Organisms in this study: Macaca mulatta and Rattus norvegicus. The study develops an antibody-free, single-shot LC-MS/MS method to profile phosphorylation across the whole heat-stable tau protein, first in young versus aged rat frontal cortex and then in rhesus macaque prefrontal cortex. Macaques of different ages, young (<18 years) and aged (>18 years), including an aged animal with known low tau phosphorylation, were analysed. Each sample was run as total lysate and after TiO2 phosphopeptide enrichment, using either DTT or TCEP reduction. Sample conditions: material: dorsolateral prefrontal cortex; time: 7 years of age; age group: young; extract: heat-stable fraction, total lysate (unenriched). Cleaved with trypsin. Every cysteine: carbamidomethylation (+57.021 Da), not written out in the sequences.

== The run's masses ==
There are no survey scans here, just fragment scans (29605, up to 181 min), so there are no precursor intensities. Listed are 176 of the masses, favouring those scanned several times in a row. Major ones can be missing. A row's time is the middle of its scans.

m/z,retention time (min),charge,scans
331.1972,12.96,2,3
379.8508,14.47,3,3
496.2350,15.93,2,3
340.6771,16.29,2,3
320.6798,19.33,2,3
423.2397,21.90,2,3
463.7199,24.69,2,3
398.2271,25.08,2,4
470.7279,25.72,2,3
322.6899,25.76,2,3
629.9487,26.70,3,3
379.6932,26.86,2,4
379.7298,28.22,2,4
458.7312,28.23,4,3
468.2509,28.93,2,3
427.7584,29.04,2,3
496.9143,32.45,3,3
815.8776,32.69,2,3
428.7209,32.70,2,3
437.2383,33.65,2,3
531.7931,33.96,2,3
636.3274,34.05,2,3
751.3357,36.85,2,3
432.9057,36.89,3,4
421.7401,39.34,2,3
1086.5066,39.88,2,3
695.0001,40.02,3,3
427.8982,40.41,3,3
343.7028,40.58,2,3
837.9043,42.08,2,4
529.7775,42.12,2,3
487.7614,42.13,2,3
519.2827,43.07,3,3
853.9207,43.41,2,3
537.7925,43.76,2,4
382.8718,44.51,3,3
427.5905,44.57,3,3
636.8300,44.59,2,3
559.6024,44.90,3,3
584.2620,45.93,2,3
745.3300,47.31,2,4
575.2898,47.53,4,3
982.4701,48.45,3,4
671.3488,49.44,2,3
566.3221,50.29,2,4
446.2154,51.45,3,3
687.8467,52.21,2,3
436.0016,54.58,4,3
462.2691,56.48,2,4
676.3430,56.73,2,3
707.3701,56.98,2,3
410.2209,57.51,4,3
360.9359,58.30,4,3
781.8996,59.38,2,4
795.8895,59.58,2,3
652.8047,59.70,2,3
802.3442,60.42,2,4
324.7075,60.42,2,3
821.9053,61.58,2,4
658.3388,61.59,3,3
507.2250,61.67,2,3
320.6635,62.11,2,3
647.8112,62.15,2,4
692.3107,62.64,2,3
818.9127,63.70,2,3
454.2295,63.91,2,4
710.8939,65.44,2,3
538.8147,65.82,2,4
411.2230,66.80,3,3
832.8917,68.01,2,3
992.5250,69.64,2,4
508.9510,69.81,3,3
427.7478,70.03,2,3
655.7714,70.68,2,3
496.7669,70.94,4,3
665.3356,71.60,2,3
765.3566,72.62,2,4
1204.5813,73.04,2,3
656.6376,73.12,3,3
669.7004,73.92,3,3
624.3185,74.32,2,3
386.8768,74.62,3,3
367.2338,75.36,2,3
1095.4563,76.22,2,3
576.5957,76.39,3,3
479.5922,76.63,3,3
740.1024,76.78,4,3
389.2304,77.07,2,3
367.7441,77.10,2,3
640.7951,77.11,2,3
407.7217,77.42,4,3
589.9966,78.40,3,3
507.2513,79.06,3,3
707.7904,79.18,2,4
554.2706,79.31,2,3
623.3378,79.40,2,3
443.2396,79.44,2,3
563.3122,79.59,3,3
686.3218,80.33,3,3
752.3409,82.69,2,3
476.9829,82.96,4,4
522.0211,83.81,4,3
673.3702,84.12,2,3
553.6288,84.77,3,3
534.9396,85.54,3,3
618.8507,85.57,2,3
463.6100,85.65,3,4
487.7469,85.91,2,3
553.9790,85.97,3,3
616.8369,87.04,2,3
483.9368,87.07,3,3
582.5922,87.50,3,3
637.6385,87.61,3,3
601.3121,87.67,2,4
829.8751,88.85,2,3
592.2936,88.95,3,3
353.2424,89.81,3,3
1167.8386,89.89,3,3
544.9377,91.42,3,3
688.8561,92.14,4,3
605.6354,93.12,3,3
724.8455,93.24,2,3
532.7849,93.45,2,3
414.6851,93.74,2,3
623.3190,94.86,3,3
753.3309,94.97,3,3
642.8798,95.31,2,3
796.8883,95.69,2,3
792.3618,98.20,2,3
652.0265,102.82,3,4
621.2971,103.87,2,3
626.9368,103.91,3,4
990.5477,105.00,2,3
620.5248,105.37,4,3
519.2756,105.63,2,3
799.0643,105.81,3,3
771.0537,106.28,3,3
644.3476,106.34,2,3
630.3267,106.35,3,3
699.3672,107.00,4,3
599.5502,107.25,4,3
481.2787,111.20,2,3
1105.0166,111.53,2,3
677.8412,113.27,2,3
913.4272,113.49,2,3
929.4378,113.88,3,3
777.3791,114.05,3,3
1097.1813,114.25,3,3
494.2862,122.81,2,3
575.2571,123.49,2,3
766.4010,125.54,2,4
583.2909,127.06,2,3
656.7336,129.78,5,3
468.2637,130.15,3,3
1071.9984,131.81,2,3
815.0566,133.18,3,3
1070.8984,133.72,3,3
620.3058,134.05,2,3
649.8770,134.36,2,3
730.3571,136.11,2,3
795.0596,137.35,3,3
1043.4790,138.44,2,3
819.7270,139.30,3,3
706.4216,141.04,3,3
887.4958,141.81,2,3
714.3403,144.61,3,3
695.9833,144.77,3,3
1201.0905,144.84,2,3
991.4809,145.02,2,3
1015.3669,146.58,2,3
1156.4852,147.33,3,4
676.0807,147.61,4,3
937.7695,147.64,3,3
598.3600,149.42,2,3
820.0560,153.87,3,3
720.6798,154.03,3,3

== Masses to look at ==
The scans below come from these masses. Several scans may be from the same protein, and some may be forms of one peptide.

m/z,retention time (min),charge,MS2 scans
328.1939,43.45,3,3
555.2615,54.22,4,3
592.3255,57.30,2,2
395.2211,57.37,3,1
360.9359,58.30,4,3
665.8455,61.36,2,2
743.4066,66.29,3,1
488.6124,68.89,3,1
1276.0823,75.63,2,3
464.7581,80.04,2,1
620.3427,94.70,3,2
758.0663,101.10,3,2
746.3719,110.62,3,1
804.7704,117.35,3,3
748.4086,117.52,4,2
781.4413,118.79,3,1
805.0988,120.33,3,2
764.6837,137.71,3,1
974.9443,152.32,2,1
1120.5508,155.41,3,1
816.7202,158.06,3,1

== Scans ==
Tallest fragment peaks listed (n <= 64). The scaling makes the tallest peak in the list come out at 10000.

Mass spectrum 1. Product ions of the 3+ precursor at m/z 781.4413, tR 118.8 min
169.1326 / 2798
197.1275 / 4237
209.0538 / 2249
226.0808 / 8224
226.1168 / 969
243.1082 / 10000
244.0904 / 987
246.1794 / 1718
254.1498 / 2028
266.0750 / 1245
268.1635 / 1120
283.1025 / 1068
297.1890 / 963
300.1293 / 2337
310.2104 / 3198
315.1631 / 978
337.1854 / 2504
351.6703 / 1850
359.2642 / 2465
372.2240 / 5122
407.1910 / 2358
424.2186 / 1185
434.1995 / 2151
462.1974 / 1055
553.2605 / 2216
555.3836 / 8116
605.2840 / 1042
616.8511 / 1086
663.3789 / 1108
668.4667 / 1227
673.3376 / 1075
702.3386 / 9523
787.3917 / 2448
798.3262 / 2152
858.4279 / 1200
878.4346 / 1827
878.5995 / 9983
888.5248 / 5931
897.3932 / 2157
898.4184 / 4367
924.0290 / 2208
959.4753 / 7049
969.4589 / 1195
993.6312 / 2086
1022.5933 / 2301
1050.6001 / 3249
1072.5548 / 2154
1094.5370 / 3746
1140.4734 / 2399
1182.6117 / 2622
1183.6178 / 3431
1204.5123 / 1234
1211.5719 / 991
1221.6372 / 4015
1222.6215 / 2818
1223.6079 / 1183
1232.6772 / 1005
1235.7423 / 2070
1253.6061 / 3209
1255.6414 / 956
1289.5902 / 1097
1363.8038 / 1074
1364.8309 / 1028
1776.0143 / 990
Candidate peptides:
#1 NQGPVAPESVKNQDPILPVLVK: 99%
Ions assigned: {"226.0808": "b2-NH3", "243.1082": "b2", "246.1794": "y2", "254.1498": "internal GPV", "268.1635": "internal PVA", "283.1025": "b3-NH3", "300.1293": "b3", "310.2104": "internal LPV", "359.2642": "y3", "555.3836": "y5", "668.4667": "y6", "878.5995": "y8", "888.5248": "y16 2+", "924.0290": "y17 2+", "993.6312": "y9", "1050.6001": "y20 2+", "1235.7423": "y11", "1776.0143": "y16"}

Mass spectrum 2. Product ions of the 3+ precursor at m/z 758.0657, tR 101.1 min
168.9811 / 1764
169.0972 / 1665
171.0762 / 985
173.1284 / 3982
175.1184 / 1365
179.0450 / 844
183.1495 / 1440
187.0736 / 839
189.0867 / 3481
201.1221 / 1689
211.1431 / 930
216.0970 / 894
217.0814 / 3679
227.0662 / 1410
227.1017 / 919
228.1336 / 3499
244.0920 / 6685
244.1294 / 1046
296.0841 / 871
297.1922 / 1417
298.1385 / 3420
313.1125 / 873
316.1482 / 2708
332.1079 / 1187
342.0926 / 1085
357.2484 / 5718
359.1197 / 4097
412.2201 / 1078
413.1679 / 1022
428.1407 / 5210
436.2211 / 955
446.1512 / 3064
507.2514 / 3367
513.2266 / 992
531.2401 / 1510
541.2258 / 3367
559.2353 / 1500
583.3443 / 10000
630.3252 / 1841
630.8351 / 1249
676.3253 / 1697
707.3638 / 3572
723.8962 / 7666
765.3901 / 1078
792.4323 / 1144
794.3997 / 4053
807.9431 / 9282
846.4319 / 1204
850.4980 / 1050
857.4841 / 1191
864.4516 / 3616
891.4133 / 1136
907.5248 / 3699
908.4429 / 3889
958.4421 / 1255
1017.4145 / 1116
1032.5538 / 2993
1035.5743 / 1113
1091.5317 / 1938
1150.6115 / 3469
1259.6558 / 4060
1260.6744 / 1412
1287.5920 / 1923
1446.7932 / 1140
Candidate peptides:
#1 DQDSLVPAPAKDQGPAVPEPLK: 99%
Ions assigned: {"169.0972": "internal PA", "173.1284": "internal SL-CO", "183.1495": "internal PL-CO", "201.1221": "internal SL", "211.1431": "internal PL", "216.0970": "a2", "227.0662": "b2-NH3", "227.1017": "internal PE", "244.0920": "b2", "244.1294": "internal KD", "297.1922": "internal PAK", "298.1385": "internal DSL-H2O", "316.1482": "internal DSL", "342.0926": "b3-NH3", "357.2484": "y3", "359.1197": "b3", "412.2201": "internal PAKD", "428.1407": "b4-H2O", "446.1512": "b4", "531.2401": "a5", "541.2258": "b5-H2O", "559.2353": "b5", "583.3443": "y5", "723.8962": "y14 2+", "807.9431": "y16 2+", "850.4980": "y8", "857.4841": "y17 2+", "907.5248": "y9", "1035.5743": "y10", "1150.6115": "y11", "1446.7932": "y14"}

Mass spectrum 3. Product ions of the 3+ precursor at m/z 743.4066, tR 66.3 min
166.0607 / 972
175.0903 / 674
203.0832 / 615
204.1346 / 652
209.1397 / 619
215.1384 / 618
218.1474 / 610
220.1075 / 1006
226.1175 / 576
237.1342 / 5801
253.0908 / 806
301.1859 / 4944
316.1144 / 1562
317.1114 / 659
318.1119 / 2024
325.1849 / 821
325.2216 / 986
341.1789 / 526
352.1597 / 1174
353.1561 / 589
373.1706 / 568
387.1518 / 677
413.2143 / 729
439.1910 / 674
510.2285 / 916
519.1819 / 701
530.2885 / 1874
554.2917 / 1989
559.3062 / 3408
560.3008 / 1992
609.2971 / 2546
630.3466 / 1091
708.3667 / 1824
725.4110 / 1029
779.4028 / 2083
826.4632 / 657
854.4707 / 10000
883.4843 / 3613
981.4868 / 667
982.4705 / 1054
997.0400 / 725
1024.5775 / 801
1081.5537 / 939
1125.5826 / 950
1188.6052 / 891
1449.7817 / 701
Candidate peptides:
#1 VHDSAVVAPVKNQGPVAPESVK: 99%
Ions assigned: {"209.1397": "a2", "237.1342": "b2", "253.0908": "internal HD", "325.1849": "internal GPVA", "325.2216": "internal PVK", "352.1597": "b3", "373.1706": "internal DSAV", "439.1910": "b4", "510.2285": "b5", "554.2917": "y11-H2O 2+", "559.3062": "y5", "609.2971": "b6", "630.3466": "y6", "708.3667": "b7", "725.4110": "y14 2+", "779.4028": "b8", "826.4632": "y8", "883.4843": "y9", "1125.5826": "y11"}

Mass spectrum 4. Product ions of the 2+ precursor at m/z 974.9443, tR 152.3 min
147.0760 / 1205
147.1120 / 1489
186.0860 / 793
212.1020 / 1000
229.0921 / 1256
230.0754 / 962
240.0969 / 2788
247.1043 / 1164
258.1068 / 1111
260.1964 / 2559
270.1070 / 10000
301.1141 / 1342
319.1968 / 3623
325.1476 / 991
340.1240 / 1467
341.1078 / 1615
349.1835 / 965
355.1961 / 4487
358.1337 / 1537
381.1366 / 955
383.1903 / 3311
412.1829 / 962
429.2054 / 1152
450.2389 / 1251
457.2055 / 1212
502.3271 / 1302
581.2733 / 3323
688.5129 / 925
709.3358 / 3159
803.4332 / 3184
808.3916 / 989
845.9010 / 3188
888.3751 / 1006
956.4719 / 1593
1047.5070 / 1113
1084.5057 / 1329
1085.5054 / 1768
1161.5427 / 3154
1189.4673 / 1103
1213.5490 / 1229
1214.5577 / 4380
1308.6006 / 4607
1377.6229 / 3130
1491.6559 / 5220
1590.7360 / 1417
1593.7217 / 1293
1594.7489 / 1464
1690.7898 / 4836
Candidate peptides:
#1 EQPGDIFNEDWDLELK via the M+1 peak: 90%
Ions assigned: {"147.1120": "y1", "240.0969": "b2-H2O", "258.1068": "b2", "260.1964": "y2", "270.1070": "internal PGD", "383.1903": "internal PGDI", "412.1829": "b4", "502.3271": "y4", "581.2733": "y9 2+", "803.4332": "y6", "845.9010": "y14 2+", "1047.5070": "y8", "1161.5427": "y9", "1308.6006": "y10", "1593.7217": "y13", "1690.7898": "y14"}

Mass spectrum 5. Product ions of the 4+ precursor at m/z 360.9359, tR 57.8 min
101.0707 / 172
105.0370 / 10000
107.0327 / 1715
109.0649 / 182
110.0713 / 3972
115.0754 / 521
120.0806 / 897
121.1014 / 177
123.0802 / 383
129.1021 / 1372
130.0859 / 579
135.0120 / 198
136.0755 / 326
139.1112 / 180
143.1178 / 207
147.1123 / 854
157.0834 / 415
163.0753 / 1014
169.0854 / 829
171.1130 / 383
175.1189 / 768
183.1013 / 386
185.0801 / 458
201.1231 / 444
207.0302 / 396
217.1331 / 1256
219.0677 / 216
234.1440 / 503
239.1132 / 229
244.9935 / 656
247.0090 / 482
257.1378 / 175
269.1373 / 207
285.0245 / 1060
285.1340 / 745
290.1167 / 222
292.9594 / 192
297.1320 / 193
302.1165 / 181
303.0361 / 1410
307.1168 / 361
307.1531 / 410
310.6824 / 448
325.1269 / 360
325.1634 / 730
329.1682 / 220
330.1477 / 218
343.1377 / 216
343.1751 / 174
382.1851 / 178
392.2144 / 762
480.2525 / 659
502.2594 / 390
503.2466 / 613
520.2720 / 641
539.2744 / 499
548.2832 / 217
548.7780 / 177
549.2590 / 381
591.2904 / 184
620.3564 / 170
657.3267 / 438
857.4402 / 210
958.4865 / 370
Candidate peptides:
#1 TPFHTSLHQGTSK: 99%
Ions assigned: {"101.0707": "Imm-Q", "109.0649": "y2-NH3 2+", "110.0713": "Imm-H", "120.0806": "Imm-F", "129.1021": "y1-H2O", "130.0859": "y1-NH3", "147.1123": "y1", "171.1130": "a2", "234.1440": "y2", "329.1682": "y6 2+", "382.1851": "internal PFH", "392.2144": "y4", "502.2594": "y5-H2O", "503.2466": "y5-NH3", "520.2720": "y5", "539.2744": "y10-H2O 2+", "548.2832": "y10 2+", "657.3267": "y6", "857.4402": "y8", "958.4865": "y9"}

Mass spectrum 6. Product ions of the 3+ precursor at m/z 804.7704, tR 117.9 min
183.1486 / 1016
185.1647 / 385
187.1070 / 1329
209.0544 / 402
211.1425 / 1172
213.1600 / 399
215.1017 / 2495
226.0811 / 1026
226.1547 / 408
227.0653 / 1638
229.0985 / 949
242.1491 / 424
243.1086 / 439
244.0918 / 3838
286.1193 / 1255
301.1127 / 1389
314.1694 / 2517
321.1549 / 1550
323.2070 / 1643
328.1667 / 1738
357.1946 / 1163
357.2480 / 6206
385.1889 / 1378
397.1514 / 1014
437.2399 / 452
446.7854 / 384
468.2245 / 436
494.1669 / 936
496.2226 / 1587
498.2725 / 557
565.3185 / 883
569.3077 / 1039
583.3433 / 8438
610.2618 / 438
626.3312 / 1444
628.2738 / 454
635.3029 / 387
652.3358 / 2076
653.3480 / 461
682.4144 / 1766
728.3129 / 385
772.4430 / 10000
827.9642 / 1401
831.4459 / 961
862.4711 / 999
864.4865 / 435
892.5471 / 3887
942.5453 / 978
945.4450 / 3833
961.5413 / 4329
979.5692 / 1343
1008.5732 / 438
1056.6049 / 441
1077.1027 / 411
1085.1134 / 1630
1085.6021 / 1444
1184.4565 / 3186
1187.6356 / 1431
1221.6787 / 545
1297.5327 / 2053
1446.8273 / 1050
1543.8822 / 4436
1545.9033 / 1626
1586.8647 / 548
Candidate peptides:
#1 DQGPMVLQPPKNQSPIVPEPLK: 99%
Ions assigned: {"183.1486": "internal PI-CO", "185.1647": "internal VL-CO", "211.1425": "internal PI", "213.1600": "internal VL", "226.0811": "b2-H2O", "226.1547": "internal PK", "227.0653": "b2-NH3", "229.0985": "internal PM", "242.1491": "internal LQ", "243.1086": "internal NQ", "244.0918": "b2", "286.1193": "internal GPM", "301.1127": "b3", "323.2070": "internal PPK", "328.1667": "internal PMV", "357.2480": "y3", "385.1889": "internal GPMV", "437.2399": "internal PEPL", "569.3077": "internal PMVLQ", "583.3433": "y5", "610.2618": "b6-H2O", "628.2738": "b6", "652.3358": "internal PPKNQS", "682.4144": "y6", "772.4430": "y14 2+", "827.9642": "y15-NH3 2+", "892.5471": "y8", "942.5453": "y17 2+", "979.5692": "y9", "1056.6049": "y19 2+", "1085.1134": "y20 2+", "1221.6787": "y11", "1446.8273": "y13", "1543.8822": "y14"}

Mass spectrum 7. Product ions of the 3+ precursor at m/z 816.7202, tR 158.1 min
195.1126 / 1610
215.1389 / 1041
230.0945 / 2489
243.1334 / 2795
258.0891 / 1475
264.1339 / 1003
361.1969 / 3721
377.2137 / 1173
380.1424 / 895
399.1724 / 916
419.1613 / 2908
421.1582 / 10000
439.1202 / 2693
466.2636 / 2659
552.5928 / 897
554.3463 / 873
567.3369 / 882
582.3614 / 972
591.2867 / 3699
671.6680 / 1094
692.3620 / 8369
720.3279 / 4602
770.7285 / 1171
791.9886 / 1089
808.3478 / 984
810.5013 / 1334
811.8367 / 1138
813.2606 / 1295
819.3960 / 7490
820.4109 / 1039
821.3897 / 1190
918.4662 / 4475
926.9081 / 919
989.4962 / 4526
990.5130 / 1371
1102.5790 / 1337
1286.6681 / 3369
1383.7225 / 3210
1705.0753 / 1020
Candidate peptides:
#1 IETDYWPCPPSLAVVETEWR: 99%
Ions assigned: {"195.1126": "internal PP", "215.1389": "a2", "230.0945": "internal PC-CO", "243.1334": "b2", "258.0891": "internal PC", "361.1969": "y2", "380.1424": "internal TDY", "466.2636": "internal PPSLA", "591.2867": "y4", "692.3620": "y12 2+", "720.3279": "y5", "808.3478": "b6", "819.3960": "y6", "918.4662": "y7", "989.4962": "y8", "1102.5790": "y9", "1286.6681": "y11", "1383.7225": "y12"}

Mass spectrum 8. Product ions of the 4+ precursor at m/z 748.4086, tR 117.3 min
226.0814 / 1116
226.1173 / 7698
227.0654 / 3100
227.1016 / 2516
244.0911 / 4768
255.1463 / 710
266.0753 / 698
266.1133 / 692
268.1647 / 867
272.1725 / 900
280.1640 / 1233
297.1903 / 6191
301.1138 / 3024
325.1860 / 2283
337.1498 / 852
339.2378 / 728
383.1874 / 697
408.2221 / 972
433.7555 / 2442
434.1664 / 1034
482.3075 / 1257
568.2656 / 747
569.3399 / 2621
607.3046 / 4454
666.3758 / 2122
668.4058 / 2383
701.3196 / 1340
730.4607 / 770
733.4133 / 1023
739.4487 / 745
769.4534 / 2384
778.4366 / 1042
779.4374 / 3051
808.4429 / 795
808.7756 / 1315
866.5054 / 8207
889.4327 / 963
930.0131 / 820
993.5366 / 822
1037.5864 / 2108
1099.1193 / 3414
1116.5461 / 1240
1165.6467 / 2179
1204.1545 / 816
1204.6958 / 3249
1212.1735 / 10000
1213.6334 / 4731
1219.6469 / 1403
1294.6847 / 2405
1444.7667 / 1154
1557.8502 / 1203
Candidate peptides:
#1 DQGPAVPEPLKTQGPRDPQLPTVSPLPR: 90%
Ions assigned: {"226.0814": "b2-H2O", "226.1173": "internal PQ", "227.0654": "b2-NH3", "227.1016": "internal PE", "244.0911": "b2", "255.1463": "y2-NH3", "268.1647": "internal PAV", "272.1725": "y2", "301.1138": "b3", "325.1860": "internal GPAV", "339.2378": "internal PLK", "433.7555": "y8 2+", "482.3075": "y4", "568.2656": "b6", "569.3399": "y5", "666.3758": "internal PEPLKT", "668.4058": "y6", "769.4534": "y7", "778.4366": "y14-NH3 2+", "808.4429": "y22 3+", "808.7756": "y22 3+ M+1", "866.5054": "y8", "930.0131": "y17 2+", "1099.1193": "y20 2+", "1204.6958": "y11", "1212.1735": "y22 2+", "1294.6847": "b25-H2O 2+"}

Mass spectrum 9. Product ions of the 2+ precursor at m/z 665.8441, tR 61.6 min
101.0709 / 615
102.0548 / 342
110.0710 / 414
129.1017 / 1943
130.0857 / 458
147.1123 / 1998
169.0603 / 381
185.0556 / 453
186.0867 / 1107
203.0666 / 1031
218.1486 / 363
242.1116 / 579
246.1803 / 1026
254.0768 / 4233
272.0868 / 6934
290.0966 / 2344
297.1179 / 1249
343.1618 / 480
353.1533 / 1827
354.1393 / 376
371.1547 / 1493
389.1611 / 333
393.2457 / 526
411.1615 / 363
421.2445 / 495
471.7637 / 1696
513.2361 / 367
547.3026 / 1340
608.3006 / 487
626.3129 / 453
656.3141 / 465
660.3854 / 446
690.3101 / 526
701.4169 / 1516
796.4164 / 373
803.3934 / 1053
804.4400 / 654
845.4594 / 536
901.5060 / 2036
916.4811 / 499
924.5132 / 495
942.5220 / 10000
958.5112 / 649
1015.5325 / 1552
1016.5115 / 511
Candidate peptides:
#1 DSSVPGSPSSIVAK: 99%
Ions assigned: {"129.1017": "y1-H2O", "130.0857": "y1-NH3", "147.1123": "y1", "185.0556": "b2-H2O", "203.0666": "b2", "218.1486": "y2", "242.1116": "internal PGS", "272.0868": "b3-H2O", "290.0966": "b3", "371.1547": "b4-H2O", "389.1611": "b4", "471.7637": "y10 2+", "701.4169": "y7", "845.4594": "y9", "924.5132": "y10-H2O", "942.5220": "y10"}

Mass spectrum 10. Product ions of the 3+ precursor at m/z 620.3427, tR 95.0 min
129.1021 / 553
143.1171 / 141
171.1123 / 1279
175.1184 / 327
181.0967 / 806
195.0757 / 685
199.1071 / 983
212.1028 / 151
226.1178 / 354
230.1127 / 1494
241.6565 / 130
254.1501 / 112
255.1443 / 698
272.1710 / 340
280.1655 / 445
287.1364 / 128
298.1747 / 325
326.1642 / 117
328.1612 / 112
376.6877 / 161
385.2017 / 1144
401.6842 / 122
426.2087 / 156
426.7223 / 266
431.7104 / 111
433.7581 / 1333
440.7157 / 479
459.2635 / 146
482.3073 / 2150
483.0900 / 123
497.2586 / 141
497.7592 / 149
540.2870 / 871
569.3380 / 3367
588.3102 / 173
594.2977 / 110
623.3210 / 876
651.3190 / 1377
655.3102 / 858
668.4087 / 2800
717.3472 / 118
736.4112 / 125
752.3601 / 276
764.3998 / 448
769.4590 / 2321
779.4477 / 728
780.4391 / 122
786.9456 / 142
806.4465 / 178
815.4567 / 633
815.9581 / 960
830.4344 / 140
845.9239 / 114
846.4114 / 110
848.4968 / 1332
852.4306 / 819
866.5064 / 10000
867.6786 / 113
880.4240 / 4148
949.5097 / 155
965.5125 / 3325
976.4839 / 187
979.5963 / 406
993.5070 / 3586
Relative to scan 8, this peptide measures about 1131.60 Da lighter. The peaks in common include that scan's y2, y4, y5, y6, y7, y8 and y8 2+.
Candidate peptides:
#1 TQGPRDPQLPTVSPLPR: 99%
Ions assigned: {"171.1123": "internal PT-CO", "175.1184": "y1", "181.0967": "internal PT-H2O", "199.1071": "internal PT", "212.1028": "b2-H2O", "226.1178": "internal PQ", "230.1127": "b2", "241.6565": "y4 2+", "255.1443": "y2-NH3", "272.1710": "y2", "280.1655": "internal PTV-H2O", "287.1364": "b3", "298.1747": "internal PTV", "328.1612": "b6 2+", "376.6877": "b7 2+", "426.2087": "internal GPRD", "431.7104": "b8-H2O 2+", "433.7581": "y8 2+", "440.7157": "b8 2+", "482.3073": "y4", "497.2586": "b9 2+", "497.7592": "b9 2+ M+1", "540.2870": "b5", "569.3380": "y5", "594.2977": "internal PRDPQ", "655.3102": "b6", "668.4087": "y6", "752.3601": "b7", "769.4590": "y7", "786.9456": "y14 2+", "806.4465": "y15-H2O 2+", "815.4567": "y15 2+", "815.9581": "y15 2+ M+1", "848.4968": "y8-H2O", "852.4306": "a8", "866.5064": "y8", "880.4240": "b8", "965.5125": "a9", "976.4839": "b9-NH3", "979.5963": "y9", "993.5070": "b9"}

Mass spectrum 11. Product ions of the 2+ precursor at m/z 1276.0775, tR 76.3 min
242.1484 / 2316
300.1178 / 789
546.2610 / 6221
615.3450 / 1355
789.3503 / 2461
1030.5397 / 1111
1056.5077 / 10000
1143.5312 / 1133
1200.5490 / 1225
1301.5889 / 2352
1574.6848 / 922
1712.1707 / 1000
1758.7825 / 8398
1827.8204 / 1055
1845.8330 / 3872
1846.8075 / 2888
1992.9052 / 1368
Candidate peptides:
#1 LQSTEFSPSGSETGSPGLQN[Deamidated]GEGQR: 90%
Ions assigned: {"242.1484": "b2", "546.2610": "y5", "789.3503": "y7", "1056.5077": "y10", "1143.5312": "y11", "1200.5490": "y12", "1301.5889": "y13", "1574.6848": "y16", "1758.7825": "y18", "1827.8204": "y19-H2O", "1845.8330": "y19", "1992.9052": "y20"}

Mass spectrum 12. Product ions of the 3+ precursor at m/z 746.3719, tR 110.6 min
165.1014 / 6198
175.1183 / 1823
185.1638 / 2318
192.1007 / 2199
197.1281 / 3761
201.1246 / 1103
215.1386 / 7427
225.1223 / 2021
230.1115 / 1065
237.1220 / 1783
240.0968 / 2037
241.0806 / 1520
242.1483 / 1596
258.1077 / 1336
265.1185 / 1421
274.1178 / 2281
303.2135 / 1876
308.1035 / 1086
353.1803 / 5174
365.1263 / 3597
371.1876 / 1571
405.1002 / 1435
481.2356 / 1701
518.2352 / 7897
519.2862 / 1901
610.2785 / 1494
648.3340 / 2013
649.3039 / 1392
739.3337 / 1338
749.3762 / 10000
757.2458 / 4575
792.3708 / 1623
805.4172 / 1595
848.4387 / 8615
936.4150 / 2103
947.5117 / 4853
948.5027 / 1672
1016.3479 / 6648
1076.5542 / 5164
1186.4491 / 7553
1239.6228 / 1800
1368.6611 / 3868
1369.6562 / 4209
Candidate peptides:
#1 ELQQELQEYEVVTESEKR: 95%
Ions assigned: {"175.1183": "y1", "201.1246": "internal VT", "215.1386": "a2", "225.1223": "b2-H2O", "230.1115": "internal QE-CO", "240.0968": "internal QE-H2O", "242.1483": "internal LQ", "258.1077": "internal QE", "303.2135": "y2", "353.1803": "b3-H2O", "371.1876": "b3", "481.2356": "b4-H2O", "519.2862": "y4", "610.2785": "b5-H2O", "648.3340": "y5", "749.3762": "y6", "848.4387": "y7", "947.5117": "y8", "1076.5542": "y9", "1239.6228": "y10", "1368.6611": "y11", "1369.6562": "y11 M+1"}

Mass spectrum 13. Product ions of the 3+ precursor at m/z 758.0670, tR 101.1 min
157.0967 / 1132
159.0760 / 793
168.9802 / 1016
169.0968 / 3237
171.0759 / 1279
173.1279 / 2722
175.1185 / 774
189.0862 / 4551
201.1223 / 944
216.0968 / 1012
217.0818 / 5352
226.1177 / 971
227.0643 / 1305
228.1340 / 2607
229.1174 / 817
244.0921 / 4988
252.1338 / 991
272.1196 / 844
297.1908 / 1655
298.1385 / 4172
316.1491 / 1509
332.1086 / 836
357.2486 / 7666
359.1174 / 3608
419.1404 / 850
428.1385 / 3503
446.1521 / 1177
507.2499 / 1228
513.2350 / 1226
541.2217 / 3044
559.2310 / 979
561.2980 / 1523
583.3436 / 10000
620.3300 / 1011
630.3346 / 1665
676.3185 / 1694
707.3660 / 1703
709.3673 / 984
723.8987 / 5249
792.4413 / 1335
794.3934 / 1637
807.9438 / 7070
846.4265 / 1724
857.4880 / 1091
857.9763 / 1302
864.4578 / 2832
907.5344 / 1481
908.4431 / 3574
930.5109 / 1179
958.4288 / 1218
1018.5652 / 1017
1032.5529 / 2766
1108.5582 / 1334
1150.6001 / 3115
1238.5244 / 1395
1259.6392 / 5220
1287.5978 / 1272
Same precursor as scan 2 and at about the same time. Shared peaks include that scan's b5, y3, y5, y9, y11, y14 2+, y16 2+ and y17 2+.
Candidate peptides:
#1 DQDSLVPAPAKDQGPAVPEPLK: 90%
Ions assigned: {"169.0968": "internal PA", "173.1279": "internal SL-CO", "201.1223": "internal SL", "216.0968": "a2", "226.1177": "internal GPA", "227.0643": "b2-NH3", "244.0921": "b2", "297.1908": "internal PAK", "298.1385": "internal DSL-H2O", "316.1491": "internal DSL", "357.2486": "y3", "359.1174": "b3", "428.1385": "b4-H2O", "446.1521": "b4", "541.2217": "b5-H2O", "559.2310": "b5", "583.3436": "y5", "723.8987": "y14 2+", "807.9438": "y16 2+", "857.4880": "y17 2+", "907.5344": "y9", "1018.5652": "y10-NH3", "1150.6001": "y11"}

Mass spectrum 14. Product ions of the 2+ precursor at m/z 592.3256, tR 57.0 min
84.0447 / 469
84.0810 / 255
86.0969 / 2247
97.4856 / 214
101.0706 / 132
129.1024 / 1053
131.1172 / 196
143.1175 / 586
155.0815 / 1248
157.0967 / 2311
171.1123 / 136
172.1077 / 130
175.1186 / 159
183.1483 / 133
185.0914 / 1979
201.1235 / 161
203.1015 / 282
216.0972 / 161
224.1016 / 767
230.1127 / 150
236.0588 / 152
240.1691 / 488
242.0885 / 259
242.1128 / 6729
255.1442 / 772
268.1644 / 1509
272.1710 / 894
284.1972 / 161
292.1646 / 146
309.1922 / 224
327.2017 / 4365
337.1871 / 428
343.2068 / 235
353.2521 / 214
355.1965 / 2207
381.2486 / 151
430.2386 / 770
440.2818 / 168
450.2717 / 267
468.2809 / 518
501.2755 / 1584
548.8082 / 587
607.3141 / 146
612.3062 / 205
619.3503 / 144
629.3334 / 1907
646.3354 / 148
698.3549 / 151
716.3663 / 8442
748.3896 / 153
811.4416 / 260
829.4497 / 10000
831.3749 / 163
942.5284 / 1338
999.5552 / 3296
Candidate peptides:
#1 SPGIISQASAPR: 99%
Ions assigned: {"84.0447": "Imm-Q-NH3", "86.0969": "Imm-L/I", "101.0706": "Imm-Q", "143.1175": "internal GI-CO", "155.0815": "internal PG", "157.0967": "a2", "171.1123": "internal GI", "175.1186": "y1", "185.0914": "b2", "201.1235": "internal IS", "216.0972": "internal SQ", "224.1016": "b3-H2O", "230.1127": "internal ASA", "242.1128": "b3", "255.1442": "y2-NH3", "268.1644": "internal PGI", "272.1710": "y2", "284.1972": "internal GII", "327.2017": "a4", "337.1871": "b4-H2O", "343.2068": "y3", "355.1965": "b4", "381.2486": "internal PGII", "430.2386": "y4", "440.2818": "a5", "450.2717": "b5-H2O", "468.2809": "b5", "501.2755": "y5", "548.8082": "y11 2+", "612.3062": "y6-NH3", "629.3334": "y6", "698.3549": "y7-H2O", "716.3663": "y7", "811.4416": "y8-H2O", "829.4497": "y8", "942.5284": "y9", "999.5552": "y10"}

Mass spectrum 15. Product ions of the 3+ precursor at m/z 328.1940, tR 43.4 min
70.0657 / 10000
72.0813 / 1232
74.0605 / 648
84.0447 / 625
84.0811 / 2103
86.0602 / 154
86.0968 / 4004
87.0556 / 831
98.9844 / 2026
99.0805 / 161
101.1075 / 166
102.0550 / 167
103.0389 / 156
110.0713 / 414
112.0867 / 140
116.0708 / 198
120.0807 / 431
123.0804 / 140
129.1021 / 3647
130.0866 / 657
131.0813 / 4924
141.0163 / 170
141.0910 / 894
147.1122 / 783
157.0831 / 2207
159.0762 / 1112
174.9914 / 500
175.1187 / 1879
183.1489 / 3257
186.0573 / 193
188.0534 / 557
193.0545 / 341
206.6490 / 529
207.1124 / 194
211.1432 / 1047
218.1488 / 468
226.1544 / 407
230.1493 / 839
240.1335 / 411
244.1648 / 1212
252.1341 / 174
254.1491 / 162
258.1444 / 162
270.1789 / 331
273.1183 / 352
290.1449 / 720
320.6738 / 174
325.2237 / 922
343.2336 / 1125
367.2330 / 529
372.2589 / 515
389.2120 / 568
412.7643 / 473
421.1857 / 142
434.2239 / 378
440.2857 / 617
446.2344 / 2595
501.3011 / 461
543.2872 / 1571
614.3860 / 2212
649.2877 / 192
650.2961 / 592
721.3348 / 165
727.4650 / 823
Candidate peptides:
#1 TKLPPGVDR: 99%
Ions assigned: {"70.0657": "Imm-P", "72.0813": "Imm-V", "74.0605": "a1", "84.0811": "Imm-K-NH3", "86.0968": "Imm-L/I", "101.1075": "Imm-K", "112.0867": "Imm-R-NH3", "175.1187": "y1", "183.1489": "internal LP-CO", "211.1432": "internal LP", "230.1493": "b2", "252.1341": "internal PPG", "254.1491": "internal PGV", "273.1183": "y2-NH3", "290.1449": "y2", "320.6738": "y6 2+", "325.2237": "b3-H2O", "343.2336": "b3", "389.2120": "y3", "440.2857": "b4", "446.2344": "y4", "543.2872": "y5"}
Looks chimeric with: SAPILEKPK (3+), giving y1 147.1122, b2 159.0762, y2 244.1648, y3 372.2589, y4 501.3011, y5 614.3860, y6 727.4650

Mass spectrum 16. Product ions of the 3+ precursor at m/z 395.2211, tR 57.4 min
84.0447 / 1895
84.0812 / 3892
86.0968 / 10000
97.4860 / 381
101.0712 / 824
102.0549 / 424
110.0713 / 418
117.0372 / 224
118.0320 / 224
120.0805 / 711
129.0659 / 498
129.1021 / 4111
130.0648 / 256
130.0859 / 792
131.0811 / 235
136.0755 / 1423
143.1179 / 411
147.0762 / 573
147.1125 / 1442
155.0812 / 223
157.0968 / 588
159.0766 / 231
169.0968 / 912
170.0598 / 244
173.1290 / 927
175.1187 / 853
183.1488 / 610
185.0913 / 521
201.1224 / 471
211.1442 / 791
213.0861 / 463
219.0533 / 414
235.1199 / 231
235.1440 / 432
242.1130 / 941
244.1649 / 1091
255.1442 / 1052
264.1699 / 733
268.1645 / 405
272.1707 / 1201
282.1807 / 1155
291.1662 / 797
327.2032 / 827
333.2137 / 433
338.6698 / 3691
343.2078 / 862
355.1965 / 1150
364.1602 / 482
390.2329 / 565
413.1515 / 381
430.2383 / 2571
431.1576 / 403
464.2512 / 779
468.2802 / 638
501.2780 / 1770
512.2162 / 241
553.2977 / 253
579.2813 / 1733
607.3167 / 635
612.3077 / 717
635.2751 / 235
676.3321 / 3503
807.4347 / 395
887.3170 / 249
The same neutral mass as scan 14, in a different charge state and at about the same time. The peaks in common include that scan's b3, b4, b5, y1, y2, y3, y4 and y5.
Candidate peptides:
#1 SPGIISQASAPR: 99%
Ions assigned: {"84.0447": "Imm-Q-NH3", "86.0968": "Imm-L/I", "101.0712": "Imm-Q", "157.0968": "a2", "175.1187": "y1", "185.0913": "b2", "242.1130": "b3", "255.1442": "y2-NH3", "268.1645": "internal PGI", "272.1707": "y2", "327.2032": "a4", "343.2078": "y3", "355.1965": "b4", "430.2383": "y4", "468.2802": "b5", "501.2780": "y5", "612.3077": "y6-NH3"}

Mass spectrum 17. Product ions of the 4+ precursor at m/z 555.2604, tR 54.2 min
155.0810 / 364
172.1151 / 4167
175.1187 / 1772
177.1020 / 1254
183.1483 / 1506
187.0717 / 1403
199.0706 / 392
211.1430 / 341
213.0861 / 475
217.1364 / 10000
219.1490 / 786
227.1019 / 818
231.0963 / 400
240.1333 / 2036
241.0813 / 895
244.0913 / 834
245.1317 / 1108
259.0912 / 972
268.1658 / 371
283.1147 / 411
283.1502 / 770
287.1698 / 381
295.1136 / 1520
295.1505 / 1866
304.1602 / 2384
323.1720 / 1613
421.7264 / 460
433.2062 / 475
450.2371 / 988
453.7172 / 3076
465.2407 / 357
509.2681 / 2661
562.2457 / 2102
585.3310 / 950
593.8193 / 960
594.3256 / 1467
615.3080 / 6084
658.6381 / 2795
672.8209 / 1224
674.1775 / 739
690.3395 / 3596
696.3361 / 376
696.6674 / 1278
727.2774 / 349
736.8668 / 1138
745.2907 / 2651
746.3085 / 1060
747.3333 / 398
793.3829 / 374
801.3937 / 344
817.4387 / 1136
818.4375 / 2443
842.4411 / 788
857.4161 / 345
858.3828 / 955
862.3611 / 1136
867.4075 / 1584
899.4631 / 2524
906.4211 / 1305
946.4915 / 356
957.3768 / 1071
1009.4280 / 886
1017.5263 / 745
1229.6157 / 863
Candidate peptides: none found

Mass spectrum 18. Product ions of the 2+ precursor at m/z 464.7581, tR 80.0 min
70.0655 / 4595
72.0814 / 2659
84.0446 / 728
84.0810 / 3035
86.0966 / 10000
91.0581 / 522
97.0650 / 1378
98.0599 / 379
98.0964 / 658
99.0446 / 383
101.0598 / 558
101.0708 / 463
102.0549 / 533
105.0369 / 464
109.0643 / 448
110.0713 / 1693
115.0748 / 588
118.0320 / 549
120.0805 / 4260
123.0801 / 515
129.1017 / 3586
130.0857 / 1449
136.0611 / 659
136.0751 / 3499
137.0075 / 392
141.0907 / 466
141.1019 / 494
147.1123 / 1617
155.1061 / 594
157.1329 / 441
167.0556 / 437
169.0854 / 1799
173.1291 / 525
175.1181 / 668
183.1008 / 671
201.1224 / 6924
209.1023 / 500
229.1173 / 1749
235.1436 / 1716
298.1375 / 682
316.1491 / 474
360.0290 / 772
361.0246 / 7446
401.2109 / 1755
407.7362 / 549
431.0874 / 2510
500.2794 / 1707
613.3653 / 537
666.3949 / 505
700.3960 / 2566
Candidate peptides:
#1 DLSLVPER: 80%
#2 something unlisted: 20%
Ions assigned: {"70.0655": "Imm-P", "72.0814": "Imm-V", "84.0446": "Imm-E-H2O", "86.0966": "Imm-L/I", "102.0549": "Imm-E", "175.1181": "y1", "201.1224": "a2", "229.1173": "b2", "298.1375": "b3-H2O", "316.1491": "b3", "401.2109": "y3", "500.2794": "y4", "613.3653": "y5", "700.3960": "y6"}

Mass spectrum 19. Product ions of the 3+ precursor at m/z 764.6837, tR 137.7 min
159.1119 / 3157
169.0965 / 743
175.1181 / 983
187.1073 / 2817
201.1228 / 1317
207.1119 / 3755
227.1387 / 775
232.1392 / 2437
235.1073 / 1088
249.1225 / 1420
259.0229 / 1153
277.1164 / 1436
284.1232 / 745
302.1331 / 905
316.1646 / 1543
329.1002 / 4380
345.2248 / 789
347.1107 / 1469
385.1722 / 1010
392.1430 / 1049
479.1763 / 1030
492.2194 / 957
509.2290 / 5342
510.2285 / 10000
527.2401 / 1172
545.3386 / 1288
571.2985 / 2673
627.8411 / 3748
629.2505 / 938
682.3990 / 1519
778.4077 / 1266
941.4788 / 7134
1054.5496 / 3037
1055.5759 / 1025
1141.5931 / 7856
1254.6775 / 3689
Candidate peptides: unassigned

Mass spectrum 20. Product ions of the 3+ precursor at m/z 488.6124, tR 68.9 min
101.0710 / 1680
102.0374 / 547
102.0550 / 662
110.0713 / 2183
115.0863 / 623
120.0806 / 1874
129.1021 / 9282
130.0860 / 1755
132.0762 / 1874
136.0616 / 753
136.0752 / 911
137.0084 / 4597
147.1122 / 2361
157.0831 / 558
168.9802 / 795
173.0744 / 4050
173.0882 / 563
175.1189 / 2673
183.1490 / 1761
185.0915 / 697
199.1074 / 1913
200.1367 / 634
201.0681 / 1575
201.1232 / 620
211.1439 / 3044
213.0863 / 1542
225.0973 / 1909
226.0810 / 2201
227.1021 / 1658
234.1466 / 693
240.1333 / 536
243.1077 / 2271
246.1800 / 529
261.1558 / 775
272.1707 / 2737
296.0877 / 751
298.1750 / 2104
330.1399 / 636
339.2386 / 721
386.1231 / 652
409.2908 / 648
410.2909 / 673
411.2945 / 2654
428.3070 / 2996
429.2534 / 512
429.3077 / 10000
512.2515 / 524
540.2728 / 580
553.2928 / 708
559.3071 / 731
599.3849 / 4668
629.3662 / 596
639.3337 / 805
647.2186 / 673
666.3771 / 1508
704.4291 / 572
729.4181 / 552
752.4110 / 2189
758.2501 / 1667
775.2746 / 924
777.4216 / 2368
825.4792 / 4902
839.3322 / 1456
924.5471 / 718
Candidate peptides:
#1 NQSPIVPEPLKNK: 99%
Ions assigned: {"101.0710": "Imm-Q", "102.0550": "Imm-E", "129.1021": "y1-H2O", "130.0860": "y1-NH3", "147.1122": "y1", "225.0973": "b2-H2O", "226.0810": "b2-NH3", "243.1077": "b2", "261.1558": "y2", "298.1750": "internal SPI", "330.1399": "b3", "339.2386": "internal PLK", "540.2728": "b5", "599.3849": "y5", "825.4792": "y7", "924.5471": "y8"}

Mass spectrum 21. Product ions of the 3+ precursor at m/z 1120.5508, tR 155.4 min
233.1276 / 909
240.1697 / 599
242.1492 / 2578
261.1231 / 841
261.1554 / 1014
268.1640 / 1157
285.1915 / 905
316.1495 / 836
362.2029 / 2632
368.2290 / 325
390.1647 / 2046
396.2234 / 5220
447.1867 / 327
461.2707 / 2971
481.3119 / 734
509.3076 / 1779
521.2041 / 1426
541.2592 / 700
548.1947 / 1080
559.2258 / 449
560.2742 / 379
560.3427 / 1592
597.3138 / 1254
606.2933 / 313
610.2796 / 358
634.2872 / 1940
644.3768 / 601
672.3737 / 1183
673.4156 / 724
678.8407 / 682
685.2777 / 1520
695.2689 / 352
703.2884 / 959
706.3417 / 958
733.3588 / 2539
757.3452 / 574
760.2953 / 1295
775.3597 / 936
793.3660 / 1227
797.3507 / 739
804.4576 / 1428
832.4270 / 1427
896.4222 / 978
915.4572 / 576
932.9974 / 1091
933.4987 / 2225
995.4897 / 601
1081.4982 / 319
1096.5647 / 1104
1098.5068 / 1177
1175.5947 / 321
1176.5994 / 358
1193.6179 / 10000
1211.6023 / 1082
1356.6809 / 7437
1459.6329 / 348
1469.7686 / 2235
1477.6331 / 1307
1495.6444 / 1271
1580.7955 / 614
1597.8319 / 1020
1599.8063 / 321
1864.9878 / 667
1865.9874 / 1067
Candidate peptides:
#1 LQSTEFSPSGSETGSPGLQIYPYEMLVVTNK: 99%
Ions assigned: {"233.1276": "internal YP-CO", "242.1492": "b2", "261.1231": "internal YP", "261.1554": "y2", "268.1640": "internal PGL", "362.2029": "y3", "390.1647": "internal PYE", "396.2234": "internal PGLQ", "461.2707": "y4", "509.3076": "internal PGLQI", "521.2041": "internal PYEM", "541.2592": "b5-H2O", "560.3427": "y5", "597.3138": "y10 2+", "634.2872": "internal PYEML", "672.3737": "internal PGLQIY", "673.4156": "y6", "678.8407": "y11 2+", "706.3417": "b6", "733.3588": "internal PYEMLV", "775.3597": "b7-H2O", "793.3660": "b7", "804.4576": "y7", "932.9974": "y16 2+", "933.4987": "y8", "1096.5647": "y9", "1175.5947": "y10-H2O", "1176.5994": "y10-NH3", "1193.6179": "y10", "1356.6809": "y11", "1469.7686": "y12", "1477.6331": "b15-H2O", "1495.6444": "b15", "1580.7955": "y13-NH3", "1597.8319": "y13", "1864.9878": "y16", "1865.9874": "y16 M+1"}

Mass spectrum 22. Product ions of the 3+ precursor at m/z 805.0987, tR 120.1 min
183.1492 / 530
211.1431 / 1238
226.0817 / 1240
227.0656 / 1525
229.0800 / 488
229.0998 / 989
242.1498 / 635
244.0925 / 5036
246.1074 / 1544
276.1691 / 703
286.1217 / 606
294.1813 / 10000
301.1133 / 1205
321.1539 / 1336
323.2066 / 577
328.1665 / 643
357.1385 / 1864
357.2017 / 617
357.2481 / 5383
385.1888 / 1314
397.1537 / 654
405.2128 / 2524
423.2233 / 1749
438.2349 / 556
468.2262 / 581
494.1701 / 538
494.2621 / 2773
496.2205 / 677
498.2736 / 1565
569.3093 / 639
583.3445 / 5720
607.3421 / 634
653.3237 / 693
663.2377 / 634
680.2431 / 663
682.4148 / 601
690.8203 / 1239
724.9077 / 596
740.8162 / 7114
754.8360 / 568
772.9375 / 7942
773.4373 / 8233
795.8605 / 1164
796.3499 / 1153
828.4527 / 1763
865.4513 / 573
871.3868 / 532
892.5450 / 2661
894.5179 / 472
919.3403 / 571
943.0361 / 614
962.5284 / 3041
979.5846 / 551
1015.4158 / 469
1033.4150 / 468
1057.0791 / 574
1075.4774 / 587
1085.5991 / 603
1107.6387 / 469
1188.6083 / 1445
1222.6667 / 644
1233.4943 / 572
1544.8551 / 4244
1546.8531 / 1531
Compared with scan 6, the neutral mass is about 0.98 Da heavier. Shared peaks include that scan's b2, b3, y3, y5, y6, y8 and y9. Moved by the same mass, divided by the ion's charge: that scan's y11 to 1222.6667, y14 to 1544.8551, y14 2+ to 772.9375, y17 2+ to 943.0361, y19 2+ to 1057.0791.
Candidate peptides:
#1 DQGPMVLQPPKN[Deamidated]QSPIVPEPLK: 90%
#2 DQGPMVLQPPKNQ[Deamidated]SPIVPEPLK: 10%
Localization is not certain.
Ions assigned, assuming the first: {"226.0817": "b2-H2O", "227.0656": "b2-NH3", "244.0925": "b2", "286.1217": "internal GPM", "301.1133": "b3", "323.2066": "internal PPK", "328.1665": "internal PMV", "357.2481": "y3", "385.1888": "internal GPMV", "423.2233": "internal VPEP", "438.2349": "internal PPKN[Deamidated]", "569.3093": "internal PMVLQ", "583.3445": "y5", "653.3237": "internal PPKN[Deamidated]QS", "682.4148": "y6", "772.9375": "y14 2+", "773.4373": "y14 2+ M+1", "828.4527": "y15-NH3 2+", "892.5450": "y8", "943.0361": "y17 2+", "979.5846": "y9", "1057.0791": "y19 2+", "1085.5991": "y20 2+", "1107.6387": "y10", "1222.6667": "y11", "1544.8551": "y14"}

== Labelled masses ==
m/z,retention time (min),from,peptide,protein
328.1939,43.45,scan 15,TKLPPGVDR,DMTN
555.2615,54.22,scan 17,not assigned,-
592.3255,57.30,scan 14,SPGIISQASAPR,DMTN
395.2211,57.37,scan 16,SPGIISQASAPR,DMTN
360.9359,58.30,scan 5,TPFHTSLHQGTSK,DMTN
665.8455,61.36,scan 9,DSSVPGSPSSIVAK,DMTN
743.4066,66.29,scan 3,VHDSAVVAPVKNQGPVAPESVK,MAP6
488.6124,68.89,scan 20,NQSPIVPEPLKNK,MAP6
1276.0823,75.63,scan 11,LQSTEFSPSGSETGSPGLQN[Deamidated]GEGQR,DMTN
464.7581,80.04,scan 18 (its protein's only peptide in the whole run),DLSLVPER (uncertain),"TBCC, if the peptide is right (rests on one peptide)"
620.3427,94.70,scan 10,TQGPRDPQLPTVSPLPR,MAP6
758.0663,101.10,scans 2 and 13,DQDSLVPAPAKDQGPAVPEPLK,MAP6
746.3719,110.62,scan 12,ELQQELQEYEVVTESEKR,SYAP1
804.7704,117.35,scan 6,DQGPMVLQPPKNQSPIVPEPLK,MAP6
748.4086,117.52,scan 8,DQGPAVPEPLKTQGPRDPQLPTVSPLPR,MAP6
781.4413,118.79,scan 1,NQGPVAPESVKNQDPILPVLVK,MAP6
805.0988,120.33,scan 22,DQGPMVLQPPKN[Deamidated]QSPIVPEPLK (site uncertain),MAP6
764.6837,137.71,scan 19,not assigned,-
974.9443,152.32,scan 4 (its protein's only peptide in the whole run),EQPGDIFNEDWDLELK via the M+1 peak,COPRS (rests on one peptide)
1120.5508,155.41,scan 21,LQSTEFSPSGSETGSPGLQIYPYEMLVVTNK,a variant or close relative of DMTN
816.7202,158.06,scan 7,IETDYWPCPPSLAVVETEWR,DMTN

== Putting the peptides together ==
- Scans 1, 2, 3, 6, 8, 10, 13, 20 and 22: 7 peptides of Microtubule associated protein 6 (MAP6, A0A5F8AFI8). These scans cover residues 672-728 and 738-776 of its 792 residues.
- Scans 5, 7, 9, 11, 14, 15, 16 and 21: 7 peptides of Dematin (DMTN, I0FPW9) or of its close relatives.